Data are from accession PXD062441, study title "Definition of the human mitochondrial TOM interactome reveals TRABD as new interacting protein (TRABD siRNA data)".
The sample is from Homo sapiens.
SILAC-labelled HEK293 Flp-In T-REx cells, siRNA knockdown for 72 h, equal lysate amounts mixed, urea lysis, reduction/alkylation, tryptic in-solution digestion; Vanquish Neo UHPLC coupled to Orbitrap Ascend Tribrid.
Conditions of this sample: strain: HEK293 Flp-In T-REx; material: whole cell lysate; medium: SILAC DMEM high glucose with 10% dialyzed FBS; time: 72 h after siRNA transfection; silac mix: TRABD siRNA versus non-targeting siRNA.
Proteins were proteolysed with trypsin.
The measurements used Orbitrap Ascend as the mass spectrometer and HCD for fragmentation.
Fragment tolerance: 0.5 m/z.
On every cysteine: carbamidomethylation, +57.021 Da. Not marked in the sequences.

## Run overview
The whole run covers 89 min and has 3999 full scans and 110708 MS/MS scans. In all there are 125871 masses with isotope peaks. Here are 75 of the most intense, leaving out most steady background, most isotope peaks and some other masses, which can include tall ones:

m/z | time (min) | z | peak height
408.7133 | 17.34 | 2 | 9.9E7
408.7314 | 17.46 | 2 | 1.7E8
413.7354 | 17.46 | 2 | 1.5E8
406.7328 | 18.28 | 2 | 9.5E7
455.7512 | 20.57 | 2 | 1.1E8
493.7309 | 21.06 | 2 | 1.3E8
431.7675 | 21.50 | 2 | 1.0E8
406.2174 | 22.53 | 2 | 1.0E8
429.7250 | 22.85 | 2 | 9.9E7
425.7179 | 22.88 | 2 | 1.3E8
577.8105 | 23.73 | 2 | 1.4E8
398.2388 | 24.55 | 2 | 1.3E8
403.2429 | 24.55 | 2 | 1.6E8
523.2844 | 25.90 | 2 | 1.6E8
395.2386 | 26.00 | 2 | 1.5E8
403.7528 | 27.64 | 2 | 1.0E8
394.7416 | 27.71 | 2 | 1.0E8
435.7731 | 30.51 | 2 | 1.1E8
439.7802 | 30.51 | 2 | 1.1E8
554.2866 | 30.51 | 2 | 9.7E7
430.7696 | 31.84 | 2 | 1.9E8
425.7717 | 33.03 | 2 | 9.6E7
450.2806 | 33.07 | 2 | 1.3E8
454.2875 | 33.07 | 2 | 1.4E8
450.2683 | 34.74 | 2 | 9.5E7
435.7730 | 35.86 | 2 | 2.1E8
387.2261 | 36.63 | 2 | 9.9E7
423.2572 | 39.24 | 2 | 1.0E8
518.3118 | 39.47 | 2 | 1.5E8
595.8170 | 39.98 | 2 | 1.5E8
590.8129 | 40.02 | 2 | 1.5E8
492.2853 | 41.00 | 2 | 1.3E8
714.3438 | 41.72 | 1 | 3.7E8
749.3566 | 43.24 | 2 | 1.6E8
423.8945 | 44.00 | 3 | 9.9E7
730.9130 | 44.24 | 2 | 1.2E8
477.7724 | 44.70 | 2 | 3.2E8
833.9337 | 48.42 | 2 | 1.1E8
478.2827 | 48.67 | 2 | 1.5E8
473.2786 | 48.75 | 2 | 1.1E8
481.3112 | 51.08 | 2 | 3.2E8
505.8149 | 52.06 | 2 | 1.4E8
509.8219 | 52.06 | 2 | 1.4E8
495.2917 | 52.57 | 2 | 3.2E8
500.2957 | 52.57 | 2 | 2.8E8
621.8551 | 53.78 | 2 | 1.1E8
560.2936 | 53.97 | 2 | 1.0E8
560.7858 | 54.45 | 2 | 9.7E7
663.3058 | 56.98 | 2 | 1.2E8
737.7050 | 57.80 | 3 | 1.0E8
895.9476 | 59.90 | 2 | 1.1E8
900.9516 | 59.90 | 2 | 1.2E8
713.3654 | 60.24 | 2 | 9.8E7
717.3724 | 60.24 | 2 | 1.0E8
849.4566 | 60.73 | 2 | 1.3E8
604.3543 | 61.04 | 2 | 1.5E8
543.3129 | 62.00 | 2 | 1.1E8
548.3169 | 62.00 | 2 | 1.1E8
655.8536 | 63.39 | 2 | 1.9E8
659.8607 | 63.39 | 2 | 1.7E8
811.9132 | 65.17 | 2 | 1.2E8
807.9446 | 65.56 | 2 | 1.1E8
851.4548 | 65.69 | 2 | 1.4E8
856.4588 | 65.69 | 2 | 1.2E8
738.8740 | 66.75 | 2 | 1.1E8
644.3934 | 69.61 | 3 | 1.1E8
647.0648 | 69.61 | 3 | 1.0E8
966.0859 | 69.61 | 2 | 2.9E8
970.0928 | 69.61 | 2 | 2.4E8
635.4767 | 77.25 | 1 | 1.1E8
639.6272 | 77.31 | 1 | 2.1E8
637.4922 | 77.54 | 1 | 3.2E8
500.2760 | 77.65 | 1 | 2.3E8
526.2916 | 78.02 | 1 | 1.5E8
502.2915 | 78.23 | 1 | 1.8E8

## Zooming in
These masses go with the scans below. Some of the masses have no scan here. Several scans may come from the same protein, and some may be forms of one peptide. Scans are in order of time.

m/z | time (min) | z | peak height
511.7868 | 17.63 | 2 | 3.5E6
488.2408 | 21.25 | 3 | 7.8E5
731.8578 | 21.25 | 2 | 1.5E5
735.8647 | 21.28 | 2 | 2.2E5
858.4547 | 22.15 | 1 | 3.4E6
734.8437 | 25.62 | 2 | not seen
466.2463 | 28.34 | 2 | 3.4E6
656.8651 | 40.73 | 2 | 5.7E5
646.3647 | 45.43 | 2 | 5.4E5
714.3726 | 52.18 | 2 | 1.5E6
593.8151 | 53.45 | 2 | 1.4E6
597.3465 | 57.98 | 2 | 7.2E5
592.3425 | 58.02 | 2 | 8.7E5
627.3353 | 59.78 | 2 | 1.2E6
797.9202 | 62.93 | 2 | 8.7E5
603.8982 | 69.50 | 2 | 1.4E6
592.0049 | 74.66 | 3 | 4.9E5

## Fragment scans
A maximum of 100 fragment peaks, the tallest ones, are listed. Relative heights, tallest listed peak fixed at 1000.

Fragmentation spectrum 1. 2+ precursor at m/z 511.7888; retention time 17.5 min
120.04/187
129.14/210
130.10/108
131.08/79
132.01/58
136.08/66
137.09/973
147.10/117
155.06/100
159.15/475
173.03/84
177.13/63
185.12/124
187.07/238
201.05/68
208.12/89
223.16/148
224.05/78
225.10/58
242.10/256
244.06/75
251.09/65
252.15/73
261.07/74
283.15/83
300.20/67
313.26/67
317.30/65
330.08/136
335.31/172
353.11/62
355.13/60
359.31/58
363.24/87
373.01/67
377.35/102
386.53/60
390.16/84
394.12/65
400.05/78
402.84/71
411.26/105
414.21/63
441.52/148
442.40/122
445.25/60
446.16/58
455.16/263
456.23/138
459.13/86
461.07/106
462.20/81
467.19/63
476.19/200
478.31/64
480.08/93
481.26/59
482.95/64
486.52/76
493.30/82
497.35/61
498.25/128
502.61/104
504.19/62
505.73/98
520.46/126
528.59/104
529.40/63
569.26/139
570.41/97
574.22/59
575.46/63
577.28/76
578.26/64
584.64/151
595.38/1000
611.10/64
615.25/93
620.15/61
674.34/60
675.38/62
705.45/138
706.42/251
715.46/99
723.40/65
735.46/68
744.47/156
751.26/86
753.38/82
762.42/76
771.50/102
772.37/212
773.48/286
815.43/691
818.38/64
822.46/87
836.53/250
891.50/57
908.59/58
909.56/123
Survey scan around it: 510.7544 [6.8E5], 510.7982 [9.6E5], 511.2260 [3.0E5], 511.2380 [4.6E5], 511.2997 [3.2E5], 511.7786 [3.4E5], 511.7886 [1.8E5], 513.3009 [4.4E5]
Labelled peaks:
ion	m/z
y1 +K(+8)	155.06
y2 +Q	283.15
y3 +Q	411.26
y4 +S	498.25
y5 +P	595.38
y7 +LQ	836.53
b2 +SV	187.07
b3 +L	300.20
y1-H2O	137.09
y5-H2O	577.28
y7-H2O	818.38
a2	159.15
Matches: {"SVLQPSQQK(+8)": "99%"}

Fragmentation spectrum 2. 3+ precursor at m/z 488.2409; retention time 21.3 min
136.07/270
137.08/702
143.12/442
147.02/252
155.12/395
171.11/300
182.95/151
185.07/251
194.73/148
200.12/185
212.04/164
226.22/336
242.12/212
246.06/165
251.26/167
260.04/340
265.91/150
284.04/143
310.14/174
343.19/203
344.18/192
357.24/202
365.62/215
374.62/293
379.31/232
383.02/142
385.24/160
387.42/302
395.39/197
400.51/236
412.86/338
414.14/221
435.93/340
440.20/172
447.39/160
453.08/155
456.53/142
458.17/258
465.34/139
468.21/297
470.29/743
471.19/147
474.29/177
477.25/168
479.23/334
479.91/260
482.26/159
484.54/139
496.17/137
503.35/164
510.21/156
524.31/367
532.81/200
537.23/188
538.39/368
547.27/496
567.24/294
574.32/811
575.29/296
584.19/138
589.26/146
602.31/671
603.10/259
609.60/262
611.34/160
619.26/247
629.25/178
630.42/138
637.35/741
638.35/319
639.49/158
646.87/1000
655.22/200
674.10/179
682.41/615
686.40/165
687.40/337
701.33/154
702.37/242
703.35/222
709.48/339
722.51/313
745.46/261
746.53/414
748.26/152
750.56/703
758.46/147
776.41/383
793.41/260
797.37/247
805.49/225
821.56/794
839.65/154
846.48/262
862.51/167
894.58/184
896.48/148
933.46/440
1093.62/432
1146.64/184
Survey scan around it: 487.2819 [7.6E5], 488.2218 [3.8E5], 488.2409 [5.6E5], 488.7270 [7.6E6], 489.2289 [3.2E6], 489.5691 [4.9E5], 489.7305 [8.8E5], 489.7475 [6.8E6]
Labelled peaks:
ion	m/z
y1 +K	147.02
y2 +Y	310.14
y4 +SA	468.21
y5 +V	567.24
y7 +AA	709.48
y8 +H	846.48
y9 +S	933.46
y10 +C	1093.62
y10^2	547.27
y11^2 +Q	611.34
y12^2 +A	646.87
y13^2 +A	682.41
b2 +VA	171.11
b3 +A	242.12
b9	896.48
a2	143.12
imm Y	136.07
Matches: {"VAAQCSHAAVSAYK": "99%"}

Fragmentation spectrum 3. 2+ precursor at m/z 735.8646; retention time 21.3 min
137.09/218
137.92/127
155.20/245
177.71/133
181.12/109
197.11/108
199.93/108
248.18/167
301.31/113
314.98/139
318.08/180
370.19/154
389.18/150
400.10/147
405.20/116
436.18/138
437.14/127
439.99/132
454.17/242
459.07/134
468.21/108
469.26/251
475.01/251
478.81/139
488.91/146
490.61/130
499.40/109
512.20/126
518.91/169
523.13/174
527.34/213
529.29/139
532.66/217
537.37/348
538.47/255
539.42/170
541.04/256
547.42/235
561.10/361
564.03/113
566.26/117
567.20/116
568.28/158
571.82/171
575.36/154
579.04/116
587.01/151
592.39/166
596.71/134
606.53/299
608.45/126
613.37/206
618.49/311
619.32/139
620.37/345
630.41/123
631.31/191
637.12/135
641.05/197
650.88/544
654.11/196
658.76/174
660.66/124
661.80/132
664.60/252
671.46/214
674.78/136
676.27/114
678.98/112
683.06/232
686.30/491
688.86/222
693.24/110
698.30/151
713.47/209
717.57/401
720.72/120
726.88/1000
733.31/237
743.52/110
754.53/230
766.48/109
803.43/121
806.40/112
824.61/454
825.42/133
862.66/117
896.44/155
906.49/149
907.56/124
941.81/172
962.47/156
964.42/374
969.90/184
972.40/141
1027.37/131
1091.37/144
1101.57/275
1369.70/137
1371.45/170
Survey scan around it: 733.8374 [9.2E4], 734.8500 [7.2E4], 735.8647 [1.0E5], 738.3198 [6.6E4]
Compared with scan 2, this peptide measures about 8.01 Da heavier. The peaks in common include scan 2's b9. Moved by the same mass, divided by the ion's charge: that scan's y1 to 155.20, y5 to 575.36, y7 to 717.57, y10 to 1101.57, y12^2 to 650.88.
Labelled peaks:
ion	m/z
y1 +K(+8)	155.20
y3 +AY	389.18
y5 +VS	575.36
y7 +AA	717.57
y10 +CSH	1101.57
y12^2 +AQ	650.88
y13^2 +A	686.30
b4	370.19
b7 +CSH	754.53
b9 +AA	896.44
y2-NH3	301.31
b5-H2O	512.20
prec-H2O^2	726.88
Matches: {"VAAQCSHAAVSAYK(+8)": "99%"}

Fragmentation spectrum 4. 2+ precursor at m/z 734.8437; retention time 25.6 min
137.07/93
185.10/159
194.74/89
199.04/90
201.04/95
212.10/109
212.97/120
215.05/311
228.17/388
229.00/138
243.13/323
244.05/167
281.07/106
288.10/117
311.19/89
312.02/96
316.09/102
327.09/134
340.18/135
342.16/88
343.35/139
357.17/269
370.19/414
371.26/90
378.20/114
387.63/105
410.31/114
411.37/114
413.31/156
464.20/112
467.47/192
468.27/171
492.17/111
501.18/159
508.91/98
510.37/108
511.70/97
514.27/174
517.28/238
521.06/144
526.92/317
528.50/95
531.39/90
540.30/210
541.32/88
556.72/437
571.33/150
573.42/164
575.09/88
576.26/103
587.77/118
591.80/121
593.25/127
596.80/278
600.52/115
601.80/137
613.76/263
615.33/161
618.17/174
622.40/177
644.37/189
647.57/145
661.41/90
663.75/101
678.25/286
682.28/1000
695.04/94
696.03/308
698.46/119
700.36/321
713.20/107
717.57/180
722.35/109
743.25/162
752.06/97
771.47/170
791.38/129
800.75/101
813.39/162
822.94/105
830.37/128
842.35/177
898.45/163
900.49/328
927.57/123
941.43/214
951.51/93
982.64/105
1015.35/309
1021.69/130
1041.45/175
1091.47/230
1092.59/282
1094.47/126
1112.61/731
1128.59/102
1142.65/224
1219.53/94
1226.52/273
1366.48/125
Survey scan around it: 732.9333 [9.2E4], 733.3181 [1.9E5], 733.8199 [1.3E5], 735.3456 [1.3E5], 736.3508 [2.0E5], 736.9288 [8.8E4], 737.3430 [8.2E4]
Labelled peaks:
ion	m/z
y3 +SQK(+8)	370.19
y5 +AV	540.30
y6 +C	700.36
y7 +A	771.47
y8 +E	900.49
y9 +D	1015.35
y10 +P	1112.61
y10^2	556.72
y11 +N	1226.52
y11^2	613.76
b2 +LE	243.13
b3 +N	357.17
y1-H2O	137.07
y10-H2O	1094.47
b3-NH3	340.18
a2	215.05
y3 13C	371.26
y5 13C	541.32
Matches: {"LENPDEACAVSQK(+8)": "99%"}

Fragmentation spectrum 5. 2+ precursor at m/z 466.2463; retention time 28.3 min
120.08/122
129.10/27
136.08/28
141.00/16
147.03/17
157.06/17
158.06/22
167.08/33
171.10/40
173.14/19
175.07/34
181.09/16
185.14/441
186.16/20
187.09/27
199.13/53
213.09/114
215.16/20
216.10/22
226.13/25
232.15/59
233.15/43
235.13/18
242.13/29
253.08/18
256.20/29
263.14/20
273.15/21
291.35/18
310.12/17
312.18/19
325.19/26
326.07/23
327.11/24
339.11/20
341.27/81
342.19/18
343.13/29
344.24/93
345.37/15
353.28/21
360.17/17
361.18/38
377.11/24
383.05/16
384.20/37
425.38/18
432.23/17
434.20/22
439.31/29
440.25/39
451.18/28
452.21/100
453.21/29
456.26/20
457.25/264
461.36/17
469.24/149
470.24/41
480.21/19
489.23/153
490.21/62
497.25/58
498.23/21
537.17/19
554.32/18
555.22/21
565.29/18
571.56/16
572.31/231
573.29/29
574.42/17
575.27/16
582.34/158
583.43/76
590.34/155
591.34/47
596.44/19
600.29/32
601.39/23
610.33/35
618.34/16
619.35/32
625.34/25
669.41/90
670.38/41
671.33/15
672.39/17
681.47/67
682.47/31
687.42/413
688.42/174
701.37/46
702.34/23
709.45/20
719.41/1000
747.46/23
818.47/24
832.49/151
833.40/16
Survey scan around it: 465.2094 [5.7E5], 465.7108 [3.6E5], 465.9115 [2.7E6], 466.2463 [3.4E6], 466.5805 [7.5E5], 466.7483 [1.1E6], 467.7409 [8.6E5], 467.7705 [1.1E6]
Labelled peaks:
ion	m/z
y2 +GR(+10)	242.13
y3 +T	343.13
y5 +DN	572.31
y6 +F	719.41
y7 +L	832.49
b2 +VL	213.09
b7	747.46
y3-H2O	325.19
y4-H2O	439.31
y4-NH3	440.25
y5-NH3	555.22
y6-H2O	701.37
y1 or a2	185.14
imm F	120.08
y5 13C	573.29
y7 13C	833.40
Matches: {"VLFDNTGR(+10)": "99%"}

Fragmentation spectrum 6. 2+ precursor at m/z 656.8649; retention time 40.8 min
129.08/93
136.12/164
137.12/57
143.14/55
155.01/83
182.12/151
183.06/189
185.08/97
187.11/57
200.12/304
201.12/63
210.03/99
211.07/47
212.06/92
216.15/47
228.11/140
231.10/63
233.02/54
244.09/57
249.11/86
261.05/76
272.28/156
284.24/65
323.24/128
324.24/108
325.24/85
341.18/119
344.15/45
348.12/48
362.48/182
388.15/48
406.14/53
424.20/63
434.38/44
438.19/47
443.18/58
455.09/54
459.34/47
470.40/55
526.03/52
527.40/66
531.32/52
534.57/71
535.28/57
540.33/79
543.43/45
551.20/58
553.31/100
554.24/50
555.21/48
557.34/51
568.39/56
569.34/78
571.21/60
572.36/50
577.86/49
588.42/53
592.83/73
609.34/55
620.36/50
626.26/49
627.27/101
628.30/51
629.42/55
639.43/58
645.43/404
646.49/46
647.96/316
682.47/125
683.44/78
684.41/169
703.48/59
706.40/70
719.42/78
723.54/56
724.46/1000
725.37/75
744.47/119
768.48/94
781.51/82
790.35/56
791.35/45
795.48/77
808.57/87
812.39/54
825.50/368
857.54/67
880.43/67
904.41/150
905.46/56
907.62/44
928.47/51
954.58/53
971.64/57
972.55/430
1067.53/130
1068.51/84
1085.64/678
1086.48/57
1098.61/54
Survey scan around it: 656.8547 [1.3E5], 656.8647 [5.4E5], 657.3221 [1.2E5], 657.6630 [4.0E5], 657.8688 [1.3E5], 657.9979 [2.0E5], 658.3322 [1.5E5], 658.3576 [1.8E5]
Labelled peaks:
ion	m/z
y1 +R(+10)	185.08
y6	627.27
y7 +P	724.46
y8 +T	825.50
y9 +F	972.55
y10 +L	1085.64
b2 +QV	228.11
b3 +L	341.18
y6-H2O	609.34
y7-H2O	706.40
y9-H2O	954.58
y10-H2O	1067.53
b2-H2O	210.03
b3-H2O	323.24
a2	200.12
prec-H2O^2	647.96
y6 13C	628.30
y7 13C	725.37
y10-H2O 13C	1068.51
y10 13C	1086.48
Matches: {"QVLFTPATQAAR(+10)": "99%"}

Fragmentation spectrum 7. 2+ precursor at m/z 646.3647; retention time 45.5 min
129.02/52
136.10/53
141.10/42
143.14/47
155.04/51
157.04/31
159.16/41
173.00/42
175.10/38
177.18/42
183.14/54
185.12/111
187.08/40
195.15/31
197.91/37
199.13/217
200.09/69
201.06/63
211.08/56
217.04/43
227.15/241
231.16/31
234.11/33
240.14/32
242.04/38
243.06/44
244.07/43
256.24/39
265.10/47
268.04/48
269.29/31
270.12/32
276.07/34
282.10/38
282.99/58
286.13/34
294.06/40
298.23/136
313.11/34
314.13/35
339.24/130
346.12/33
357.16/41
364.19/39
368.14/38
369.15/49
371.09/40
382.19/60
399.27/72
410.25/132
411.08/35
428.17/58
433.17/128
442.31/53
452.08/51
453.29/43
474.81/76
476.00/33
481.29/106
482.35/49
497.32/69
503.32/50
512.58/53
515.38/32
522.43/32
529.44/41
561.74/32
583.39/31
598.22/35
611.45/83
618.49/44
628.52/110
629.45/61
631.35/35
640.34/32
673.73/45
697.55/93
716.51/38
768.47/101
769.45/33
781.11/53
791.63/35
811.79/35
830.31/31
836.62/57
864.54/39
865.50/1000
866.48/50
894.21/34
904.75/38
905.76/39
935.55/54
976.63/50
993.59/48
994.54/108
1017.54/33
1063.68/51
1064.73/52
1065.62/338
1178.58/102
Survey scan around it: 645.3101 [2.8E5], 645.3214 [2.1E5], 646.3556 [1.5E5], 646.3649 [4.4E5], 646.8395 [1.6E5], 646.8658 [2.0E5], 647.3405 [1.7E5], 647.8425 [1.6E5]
Labelled peaks:
ion	m/z
y1 +R(+10)	185.12
y2 +E	314.13
y5 +LVG	583.39
y6 +G	640.34
y7 +G	697.55
y8 +A	768.47
y9 +P	865.50
y9^2	433.17
y10 +E	994.54
y11 +A	1065.62
y12 +L	1178.58
b2 +LL	227.15
b3 +A	298.23
b4-NH3	410.25
a2	199.13
a4	399.27
b4-NH3 13C	411.08
y8 13C	769.45
y9 13C	866.48
Matches: {"LLAEPAGGLVGER(+10)": "99%"}

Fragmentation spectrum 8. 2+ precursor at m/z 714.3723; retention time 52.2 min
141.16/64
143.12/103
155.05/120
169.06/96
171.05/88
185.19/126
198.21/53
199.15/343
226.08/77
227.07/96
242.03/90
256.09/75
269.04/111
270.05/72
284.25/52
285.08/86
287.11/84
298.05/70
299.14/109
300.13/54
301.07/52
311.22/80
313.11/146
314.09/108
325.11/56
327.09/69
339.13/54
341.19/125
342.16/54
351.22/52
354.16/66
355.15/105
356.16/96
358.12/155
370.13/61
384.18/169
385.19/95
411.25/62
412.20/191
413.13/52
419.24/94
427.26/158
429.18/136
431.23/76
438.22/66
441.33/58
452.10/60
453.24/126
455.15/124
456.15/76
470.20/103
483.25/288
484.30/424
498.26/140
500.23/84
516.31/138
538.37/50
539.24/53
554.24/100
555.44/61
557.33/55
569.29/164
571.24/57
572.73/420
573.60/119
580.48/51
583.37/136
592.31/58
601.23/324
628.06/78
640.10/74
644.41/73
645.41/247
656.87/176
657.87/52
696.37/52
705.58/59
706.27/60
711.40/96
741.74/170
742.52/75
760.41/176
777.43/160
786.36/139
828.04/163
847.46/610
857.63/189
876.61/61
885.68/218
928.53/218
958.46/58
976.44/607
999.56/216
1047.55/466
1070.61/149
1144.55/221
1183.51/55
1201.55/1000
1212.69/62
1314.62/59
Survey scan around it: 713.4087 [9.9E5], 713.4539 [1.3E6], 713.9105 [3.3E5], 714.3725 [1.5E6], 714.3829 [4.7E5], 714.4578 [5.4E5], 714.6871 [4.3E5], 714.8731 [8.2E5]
Labelled peaks:
ion	m/z
y1 +R(+10)	185.19
y2 +A	256.09
y4 +FL	516.31
y5 +E	645.41
y6 +D	760.41
y7 +S	847.46
y8 +E	976.44
y9 +A	1047.55
y10 +P	1144.55
y10^2	572.73
y11 +G	1201.55
y11^2	601.23
y12 +L	1314.62
b2 +IL	227.07
b3 +G	284.25
y3-H2O	351.22
y4-H2O	498.26
y8-H2O	958.46
y11-H2O	1183.51
a2	199.15
prec-H2O^2	705.58
Matches: {"ILGPAESDEFLAR(+10)": "99%"}

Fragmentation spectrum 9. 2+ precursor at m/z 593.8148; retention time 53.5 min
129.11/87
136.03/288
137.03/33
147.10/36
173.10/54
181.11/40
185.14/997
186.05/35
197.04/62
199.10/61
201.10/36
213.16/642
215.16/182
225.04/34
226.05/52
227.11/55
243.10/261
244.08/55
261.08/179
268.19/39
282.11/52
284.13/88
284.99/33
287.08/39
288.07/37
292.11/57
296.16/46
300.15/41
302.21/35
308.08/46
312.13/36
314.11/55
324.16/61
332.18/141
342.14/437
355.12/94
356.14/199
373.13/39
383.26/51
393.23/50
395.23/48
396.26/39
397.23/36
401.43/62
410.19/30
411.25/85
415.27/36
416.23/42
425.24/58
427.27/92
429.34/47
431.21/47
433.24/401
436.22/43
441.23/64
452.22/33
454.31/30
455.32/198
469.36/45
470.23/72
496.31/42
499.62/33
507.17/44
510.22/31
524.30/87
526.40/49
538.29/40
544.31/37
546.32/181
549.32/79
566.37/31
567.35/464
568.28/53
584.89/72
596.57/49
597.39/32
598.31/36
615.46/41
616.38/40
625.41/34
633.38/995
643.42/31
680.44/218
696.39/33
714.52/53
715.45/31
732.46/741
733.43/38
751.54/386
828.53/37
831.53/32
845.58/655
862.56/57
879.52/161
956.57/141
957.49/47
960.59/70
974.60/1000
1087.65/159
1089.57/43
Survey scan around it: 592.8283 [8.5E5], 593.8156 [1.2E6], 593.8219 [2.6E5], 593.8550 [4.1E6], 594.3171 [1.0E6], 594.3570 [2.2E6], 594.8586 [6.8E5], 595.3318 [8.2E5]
Labelled peaks:
ion	m/z
y1 +R(+10)	185.14
y2 +V	284.13
y3 +W	470.23
y4 +P	567.35
y5 +L	680.44
y6 +A	751.54
y7 +Q	879.52
b3 +SGY	308.08
b4 +Q	436.22
b5 +A	507.17
y4-H2O	549.32
imm Y	136.03
y4 13C	568.28
Matches: {"SGYQALPWVR(+10)": "99%"}

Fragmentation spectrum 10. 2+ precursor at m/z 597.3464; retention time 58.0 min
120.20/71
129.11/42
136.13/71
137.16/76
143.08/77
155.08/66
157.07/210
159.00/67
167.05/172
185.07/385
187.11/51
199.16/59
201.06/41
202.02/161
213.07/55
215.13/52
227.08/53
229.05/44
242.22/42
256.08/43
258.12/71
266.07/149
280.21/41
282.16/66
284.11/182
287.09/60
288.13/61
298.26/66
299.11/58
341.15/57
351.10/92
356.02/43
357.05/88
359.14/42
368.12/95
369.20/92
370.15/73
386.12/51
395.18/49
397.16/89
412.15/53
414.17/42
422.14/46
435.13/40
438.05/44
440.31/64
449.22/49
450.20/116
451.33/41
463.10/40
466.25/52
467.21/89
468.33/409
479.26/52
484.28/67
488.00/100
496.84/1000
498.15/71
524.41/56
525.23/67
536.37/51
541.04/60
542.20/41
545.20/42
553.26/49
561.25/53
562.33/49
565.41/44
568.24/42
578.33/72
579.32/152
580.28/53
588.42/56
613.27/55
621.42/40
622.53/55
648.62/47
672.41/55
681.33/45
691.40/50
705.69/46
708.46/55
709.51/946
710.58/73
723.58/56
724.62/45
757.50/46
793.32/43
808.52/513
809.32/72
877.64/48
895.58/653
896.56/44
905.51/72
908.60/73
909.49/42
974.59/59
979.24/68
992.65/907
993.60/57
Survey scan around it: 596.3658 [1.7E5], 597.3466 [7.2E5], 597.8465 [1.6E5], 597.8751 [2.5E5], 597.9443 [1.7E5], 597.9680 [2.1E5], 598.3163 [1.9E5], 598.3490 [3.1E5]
Labelled peaks:
ion	m/z
y2 +LR(+10)	298.26
y4 +GL	468.33
y6 +LQ	709.51
y7 +V	808.52
y8 +S	895.58
y9 +P	992.65
y9^2	496.84
b2 +SN	202.02
b4 +PS	386.12
y1-H2O	167.05
y2-H2O	280.21
y5-NH3	579.32
y8-H2O	877.64
y9-H2O	974.59
y9-H2O^2	488.00
b3-NH3	282.16
b4-H2O	368.12
b5-H2O	467.21
b7-H2O	708.46
y1 or b2-NH3	185.07
y6 13C	710.58
y9 13C	993.60
Matches: {"SNPSVLQGLLR(+10)": "99%"}

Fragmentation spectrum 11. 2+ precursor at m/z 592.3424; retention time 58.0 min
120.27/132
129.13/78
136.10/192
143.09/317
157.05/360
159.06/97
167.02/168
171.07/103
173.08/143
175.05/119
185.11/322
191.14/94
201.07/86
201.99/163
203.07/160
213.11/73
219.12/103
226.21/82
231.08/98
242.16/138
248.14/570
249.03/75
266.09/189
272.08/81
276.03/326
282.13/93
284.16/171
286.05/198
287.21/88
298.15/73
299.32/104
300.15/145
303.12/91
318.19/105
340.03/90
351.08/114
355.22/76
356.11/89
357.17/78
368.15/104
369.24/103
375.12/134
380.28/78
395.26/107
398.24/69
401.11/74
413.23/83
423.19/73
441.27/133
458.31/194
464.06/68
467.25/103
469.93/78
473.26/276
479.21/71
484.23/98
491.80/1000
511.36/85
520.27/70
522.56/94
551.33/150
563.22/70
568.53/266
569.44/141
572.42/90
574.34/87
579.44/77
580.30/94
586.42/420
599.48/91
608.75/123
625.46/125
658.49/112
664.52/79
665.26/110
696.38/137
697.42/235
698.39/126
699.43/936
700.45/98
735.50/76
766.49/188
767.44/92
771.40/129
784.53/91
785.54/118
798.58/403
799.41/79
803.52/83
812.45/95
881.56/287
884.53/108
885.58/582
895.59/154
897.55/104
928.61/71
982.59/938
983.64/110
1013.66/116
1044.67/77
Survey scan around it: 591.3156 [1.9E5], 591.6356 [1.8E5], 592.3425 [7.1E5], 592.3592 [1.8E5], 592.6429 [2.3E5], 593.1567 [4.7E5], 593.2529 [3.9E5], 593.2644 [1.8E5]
Relative to scan 10, the neutral mass is about 10.01 Da lighter. Shared peaks include that scan's b2. Moved by the same mass: that scan's y4 to 458.31, y6 to 699.43, y7 to 798.58, y8 to 885.58, y9 to 982.59.
Labelled peaks:
ion	m/z
y1 +R	175.05
y4 +GLL	458.31
y5 +Q	586.42
y6 +L	699.43
y7 +V	798.58
y8 +S	885.58
y9 +P	982.59
y9^2	491.80
b2 +SN	201.99
y1-H2O	157.05
y4-NH3	441.27
b2-NH3	185.11
b3-NH3	282.13
b4-H2O	368.15
b5-H2O	467.25
b6-H2O	580.30
y6 13C	700.45
y7 13C	799.41
y9 13C	983.64
Matches: {"SNPSVLQGLLR": "99%"}

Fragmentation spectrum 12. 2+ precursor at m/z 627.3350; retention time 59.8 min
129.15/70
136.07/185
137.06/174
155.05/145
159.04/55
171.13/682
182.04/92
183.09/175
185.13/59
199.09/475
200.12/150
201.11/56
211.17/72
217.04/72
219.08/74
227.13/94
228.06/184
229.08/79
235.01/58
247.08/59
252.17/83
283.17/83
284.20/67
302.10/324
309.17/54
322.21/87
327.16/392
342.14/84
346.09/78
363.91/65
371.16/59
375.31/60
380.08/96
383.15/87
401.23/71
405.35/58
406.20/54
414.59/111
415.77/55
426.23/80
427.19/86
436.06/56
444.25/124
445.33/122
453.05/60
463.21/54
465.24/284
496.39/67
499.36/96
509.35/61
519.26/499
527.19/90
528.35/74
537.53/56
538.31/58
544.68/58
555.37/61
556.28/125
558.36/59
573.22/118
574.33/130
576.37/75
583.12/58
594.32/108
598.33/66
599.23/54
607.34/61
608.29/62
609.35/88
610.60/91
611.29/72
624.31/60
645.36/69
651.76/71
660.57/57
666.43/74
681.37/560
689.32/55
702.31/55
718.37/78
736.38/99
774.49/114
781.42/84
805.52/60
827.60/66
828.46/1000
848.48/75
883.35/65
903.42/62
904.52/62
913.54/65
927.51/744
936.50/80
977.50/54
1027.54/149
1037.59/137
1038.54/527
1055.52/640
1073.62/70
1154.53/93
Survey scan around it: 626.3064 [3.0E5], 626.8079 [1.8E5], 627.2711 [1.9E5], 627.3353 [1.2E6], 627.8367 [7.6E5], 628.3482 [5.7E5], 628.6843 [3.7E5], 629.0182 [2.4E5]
Labelled peaks:
ion	m/z
y1 +K(+8)	155.05
y2 +F	302.10
y3 +Y	465.24
y4 +E	594.32
y5 +S	681.37
y6 +F	828.46
y6^2	414.59
y7 +V	927.51
y8 +Q	1055.52
y9 +V	1154.53
b2 +VV	199.09
b3 +Q	327.16
b4 +V	426.23
b5 +F	573.22
y8-H2O	1037.59
y8-H2O^2	519.26
b3-H2O	309.17
b5-H2O	555.37
b5-NH3	556.28
a2	171.13
imm Y	136.07
Matches: {"VVQVFSEYFK(+8)": "99%"}

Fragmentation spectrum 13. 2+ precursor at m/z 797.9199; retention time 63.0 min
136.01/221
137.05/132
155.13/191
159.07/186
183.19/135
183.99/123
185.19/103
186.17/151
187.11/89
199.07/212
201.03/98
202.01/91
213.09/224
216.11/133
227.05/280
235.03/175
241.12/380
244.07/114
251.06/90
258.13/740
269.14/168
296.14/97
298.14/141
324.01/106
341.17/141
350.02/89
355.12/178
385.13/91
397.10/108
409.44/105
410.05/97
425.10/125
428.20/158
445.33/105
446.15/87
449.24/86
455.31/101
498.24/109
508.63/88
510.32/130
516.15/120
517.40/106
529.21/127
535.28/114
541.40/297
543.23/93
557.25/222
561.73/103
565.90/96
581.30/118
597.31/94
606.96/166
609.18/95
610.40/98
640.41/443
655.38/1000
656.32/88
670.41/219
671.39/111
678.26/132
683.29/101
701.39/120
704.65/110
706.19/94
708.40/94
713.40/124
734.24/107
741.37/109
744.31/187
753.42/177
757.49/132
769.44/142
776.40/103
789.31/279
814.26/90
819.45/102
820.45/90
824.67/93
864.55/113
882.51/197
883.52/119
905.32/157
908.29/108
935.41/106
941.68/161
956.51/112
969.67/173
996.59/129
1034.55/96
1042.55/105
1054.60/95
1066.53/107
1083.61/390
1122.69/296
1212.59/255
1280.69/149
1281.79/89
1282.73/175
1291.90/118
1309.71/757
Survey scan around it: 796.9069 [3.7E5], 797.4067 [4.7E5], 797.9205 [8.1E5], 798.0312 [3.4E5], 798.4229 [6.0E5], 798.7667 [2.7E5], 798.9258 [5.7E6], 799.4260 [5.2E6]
Labelled peaks:
ion	m/z
y1 +K(+8)	155.13
y4 +WSI	541.40
y5 +V	640.41
y6 +I	753.42
y7 +E	882.51
y8 +S	969.67
y9 +N	1083.61
y10 +E	1212.59
y10^2	606.96
y11 +P	1309.71
y11^2	655.38
b6	713.40
b9 +EIV	1054.60
y7-H2O	864.55
y9-NH3	1066.53
a2	258.13
a3 or y3	355.12
y7 13C	883.52
Matches: {"WVPENSEIVWSIK(+8)": "99%"}

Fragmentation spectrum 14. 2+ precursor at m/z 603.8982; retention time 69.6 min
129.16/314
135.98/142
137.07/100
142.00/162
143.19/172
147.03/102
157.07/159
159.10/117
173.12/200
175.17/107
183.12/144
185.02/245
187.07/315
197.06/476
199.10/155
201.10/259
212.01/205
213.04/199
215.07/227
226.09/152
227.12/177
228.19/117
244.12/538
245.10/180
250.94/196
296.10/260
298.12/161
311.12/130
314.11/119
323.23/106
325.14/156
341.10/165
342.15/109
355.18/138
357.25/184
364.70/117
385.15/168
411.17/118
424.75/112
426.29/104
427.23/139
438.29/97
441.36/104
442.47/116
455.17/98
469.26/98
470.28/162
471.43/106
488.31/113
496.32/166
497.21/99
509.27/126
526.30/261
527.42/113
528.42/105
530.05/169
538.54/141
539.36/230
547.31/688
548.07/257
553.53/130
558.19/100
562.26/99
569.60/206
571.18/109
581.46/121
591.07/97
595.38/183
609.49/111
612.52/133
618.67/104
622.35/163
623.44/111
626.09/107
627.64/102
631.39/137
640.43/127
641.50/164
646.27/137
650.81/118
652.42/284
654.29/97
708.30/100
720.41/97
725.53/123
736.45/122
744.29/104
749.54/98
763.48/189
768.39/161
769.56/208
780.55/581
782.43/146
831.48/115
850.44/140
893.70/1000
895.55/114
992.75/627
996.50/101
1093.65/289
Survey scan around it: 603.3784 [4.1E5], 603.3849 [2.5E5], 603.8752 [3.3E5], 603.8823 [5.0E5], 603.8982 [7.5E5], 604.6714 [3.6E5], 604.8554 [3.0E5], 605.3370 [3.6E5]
Labelled peaks:
ion	m/z
y5	539.36
y6 +L	652.42
y7 +Q	780.55
y8 +L	893.70
y9 +V	992.75
y10 +T	1093.65
y10^2	547.31
b2 +IT	215.07
b3 +V	314.11
b4 +L	427.23
b2-H2O	197.06
b3-H2O	296.10
a2	187.07
Matches: {"ITVLQLSALLK(+8)": "99%"}

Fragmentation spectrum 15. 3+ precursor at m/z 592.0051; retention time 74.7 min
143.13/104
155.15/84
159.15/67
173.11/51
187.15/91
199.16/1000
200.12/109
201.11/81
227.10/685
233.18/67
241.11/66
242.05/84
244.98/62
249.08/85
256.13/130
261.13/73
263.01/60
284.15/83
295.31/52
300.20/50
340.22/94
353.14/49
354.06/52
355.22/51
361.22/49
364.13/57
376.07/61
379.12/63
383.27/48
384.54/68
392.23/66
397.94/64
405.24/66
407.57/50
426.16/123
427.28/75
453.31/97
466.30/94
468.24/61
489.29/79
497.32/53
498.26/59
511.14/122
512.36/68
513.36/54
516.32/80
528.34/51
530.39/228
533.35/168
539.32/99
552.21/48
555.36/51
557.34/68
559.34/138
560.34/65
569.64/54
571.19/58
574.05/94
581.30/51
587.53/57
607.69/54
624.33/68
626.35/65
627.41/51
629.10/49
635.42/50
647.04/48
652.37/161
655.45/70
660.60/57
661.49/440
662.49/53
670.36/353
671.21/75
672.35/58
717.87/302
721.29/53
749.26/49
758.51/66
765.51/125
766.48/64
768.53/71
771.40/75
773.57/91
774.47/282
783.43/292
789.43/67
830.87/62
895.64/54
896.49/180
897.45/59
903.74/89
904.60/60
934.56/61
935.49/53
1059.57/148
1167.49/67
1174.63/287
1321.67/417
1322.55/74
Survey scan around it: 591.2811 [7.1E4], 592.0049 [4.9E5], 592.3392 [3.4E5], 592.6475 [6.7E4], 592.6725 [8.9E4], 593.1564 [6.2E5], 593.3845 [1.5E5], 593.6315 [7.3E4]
Labelled peaks:
ion	m/z
y1 +K(+8)	155.15
y2 +S	242.05
y3 +Y	405.24
y4 +Q	533.35
y5 +H	670.36
y6 +L	783.43
y7 +L	896.49
y8 +Y	1059.57
y8^2	530.39
y9 +D	1174.63
y10 +F	1321.67
y10^2	661.49
y11^2 +I	717.87
y12^2 +L	774.47
b2 +LL	227.10
b3 +L	340.22
b4 +I	453.31
a2	199.16
y5-H2O or y10-H2O^2	652.37
y12-H2O^2 or y6-H2O	765.51
y5 13C	671.21
y7 13C	897.45
y10 13C	1322.55
Matches: {"LLLIFDYLLHQYSK(+8)": "99%"}

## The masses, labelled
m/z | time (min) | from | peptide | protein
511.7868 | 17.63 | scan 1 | SVLQPSQQK(+8) | NCKAP1
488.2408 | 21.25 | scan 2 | VAAQCSHAAVSAYK | PTRH2
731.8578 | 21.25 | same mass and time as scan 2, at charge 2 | VAAQCSHAAVSAYK | PTRH2
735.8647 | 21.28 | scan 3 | VAAQCSHAAVSAYK(+8) | PTRH2
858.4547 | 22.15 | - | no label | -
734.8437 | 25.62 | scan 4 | LENPDEACAVSQK(+8) | UBR4
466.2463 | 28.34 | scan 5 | VLFDNTGR(+10) | AP1M1
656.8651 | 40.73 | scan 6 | QVLFTPATQAAR(+10) | UBR4
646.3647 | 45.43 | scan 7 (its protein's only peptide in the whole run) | LLAEPAGGLVGER(+10) | ITPK1 (rests on one peptide)
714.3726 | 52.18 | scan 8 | ILGPAESDEFLAR(+10) | UBR4
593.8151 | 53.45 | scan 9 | SGYQALPWVR(+10) | AP1M1 (or a close relative)
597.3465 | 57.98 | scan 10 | SNPSVLQGLLR(+10) | UBR4
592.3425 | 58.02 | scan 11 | SNPSVLQGLLR | UBR4
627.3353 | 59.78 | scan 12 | VVQVFSEYFK(+8) | AP1M1
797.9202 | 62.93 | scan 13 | WVPENSEIVWSIK(+8) | AP1M1
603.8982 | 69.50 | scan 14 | ITVLQLSALLK(+8) | UBR4
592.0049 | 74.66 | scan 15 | LLLIFDYLLHQYSK(+8) | UBR4

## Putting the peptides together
- Scans 4, 6, 8, 10, 11, 14 and 15: 6 peptides of E3 ubiquitin-protein ligase UBR4 (UBR4, Q5T4S7). These scans cover residues 115-127, 858-871, 1337-1349, 1921-1931, 4131-4142 and 4608-4618 of its 5183 residues.
- Scans 5, 9, 12 and 13: 4 peptides of AP-1 complex subunit mu-1 (AP1M1, Q9BXS5). These scans cover residues 87-96, 218-225, 334-346 and 401-410 of its 423 residues. 1 of the peptides could also come from a close relative.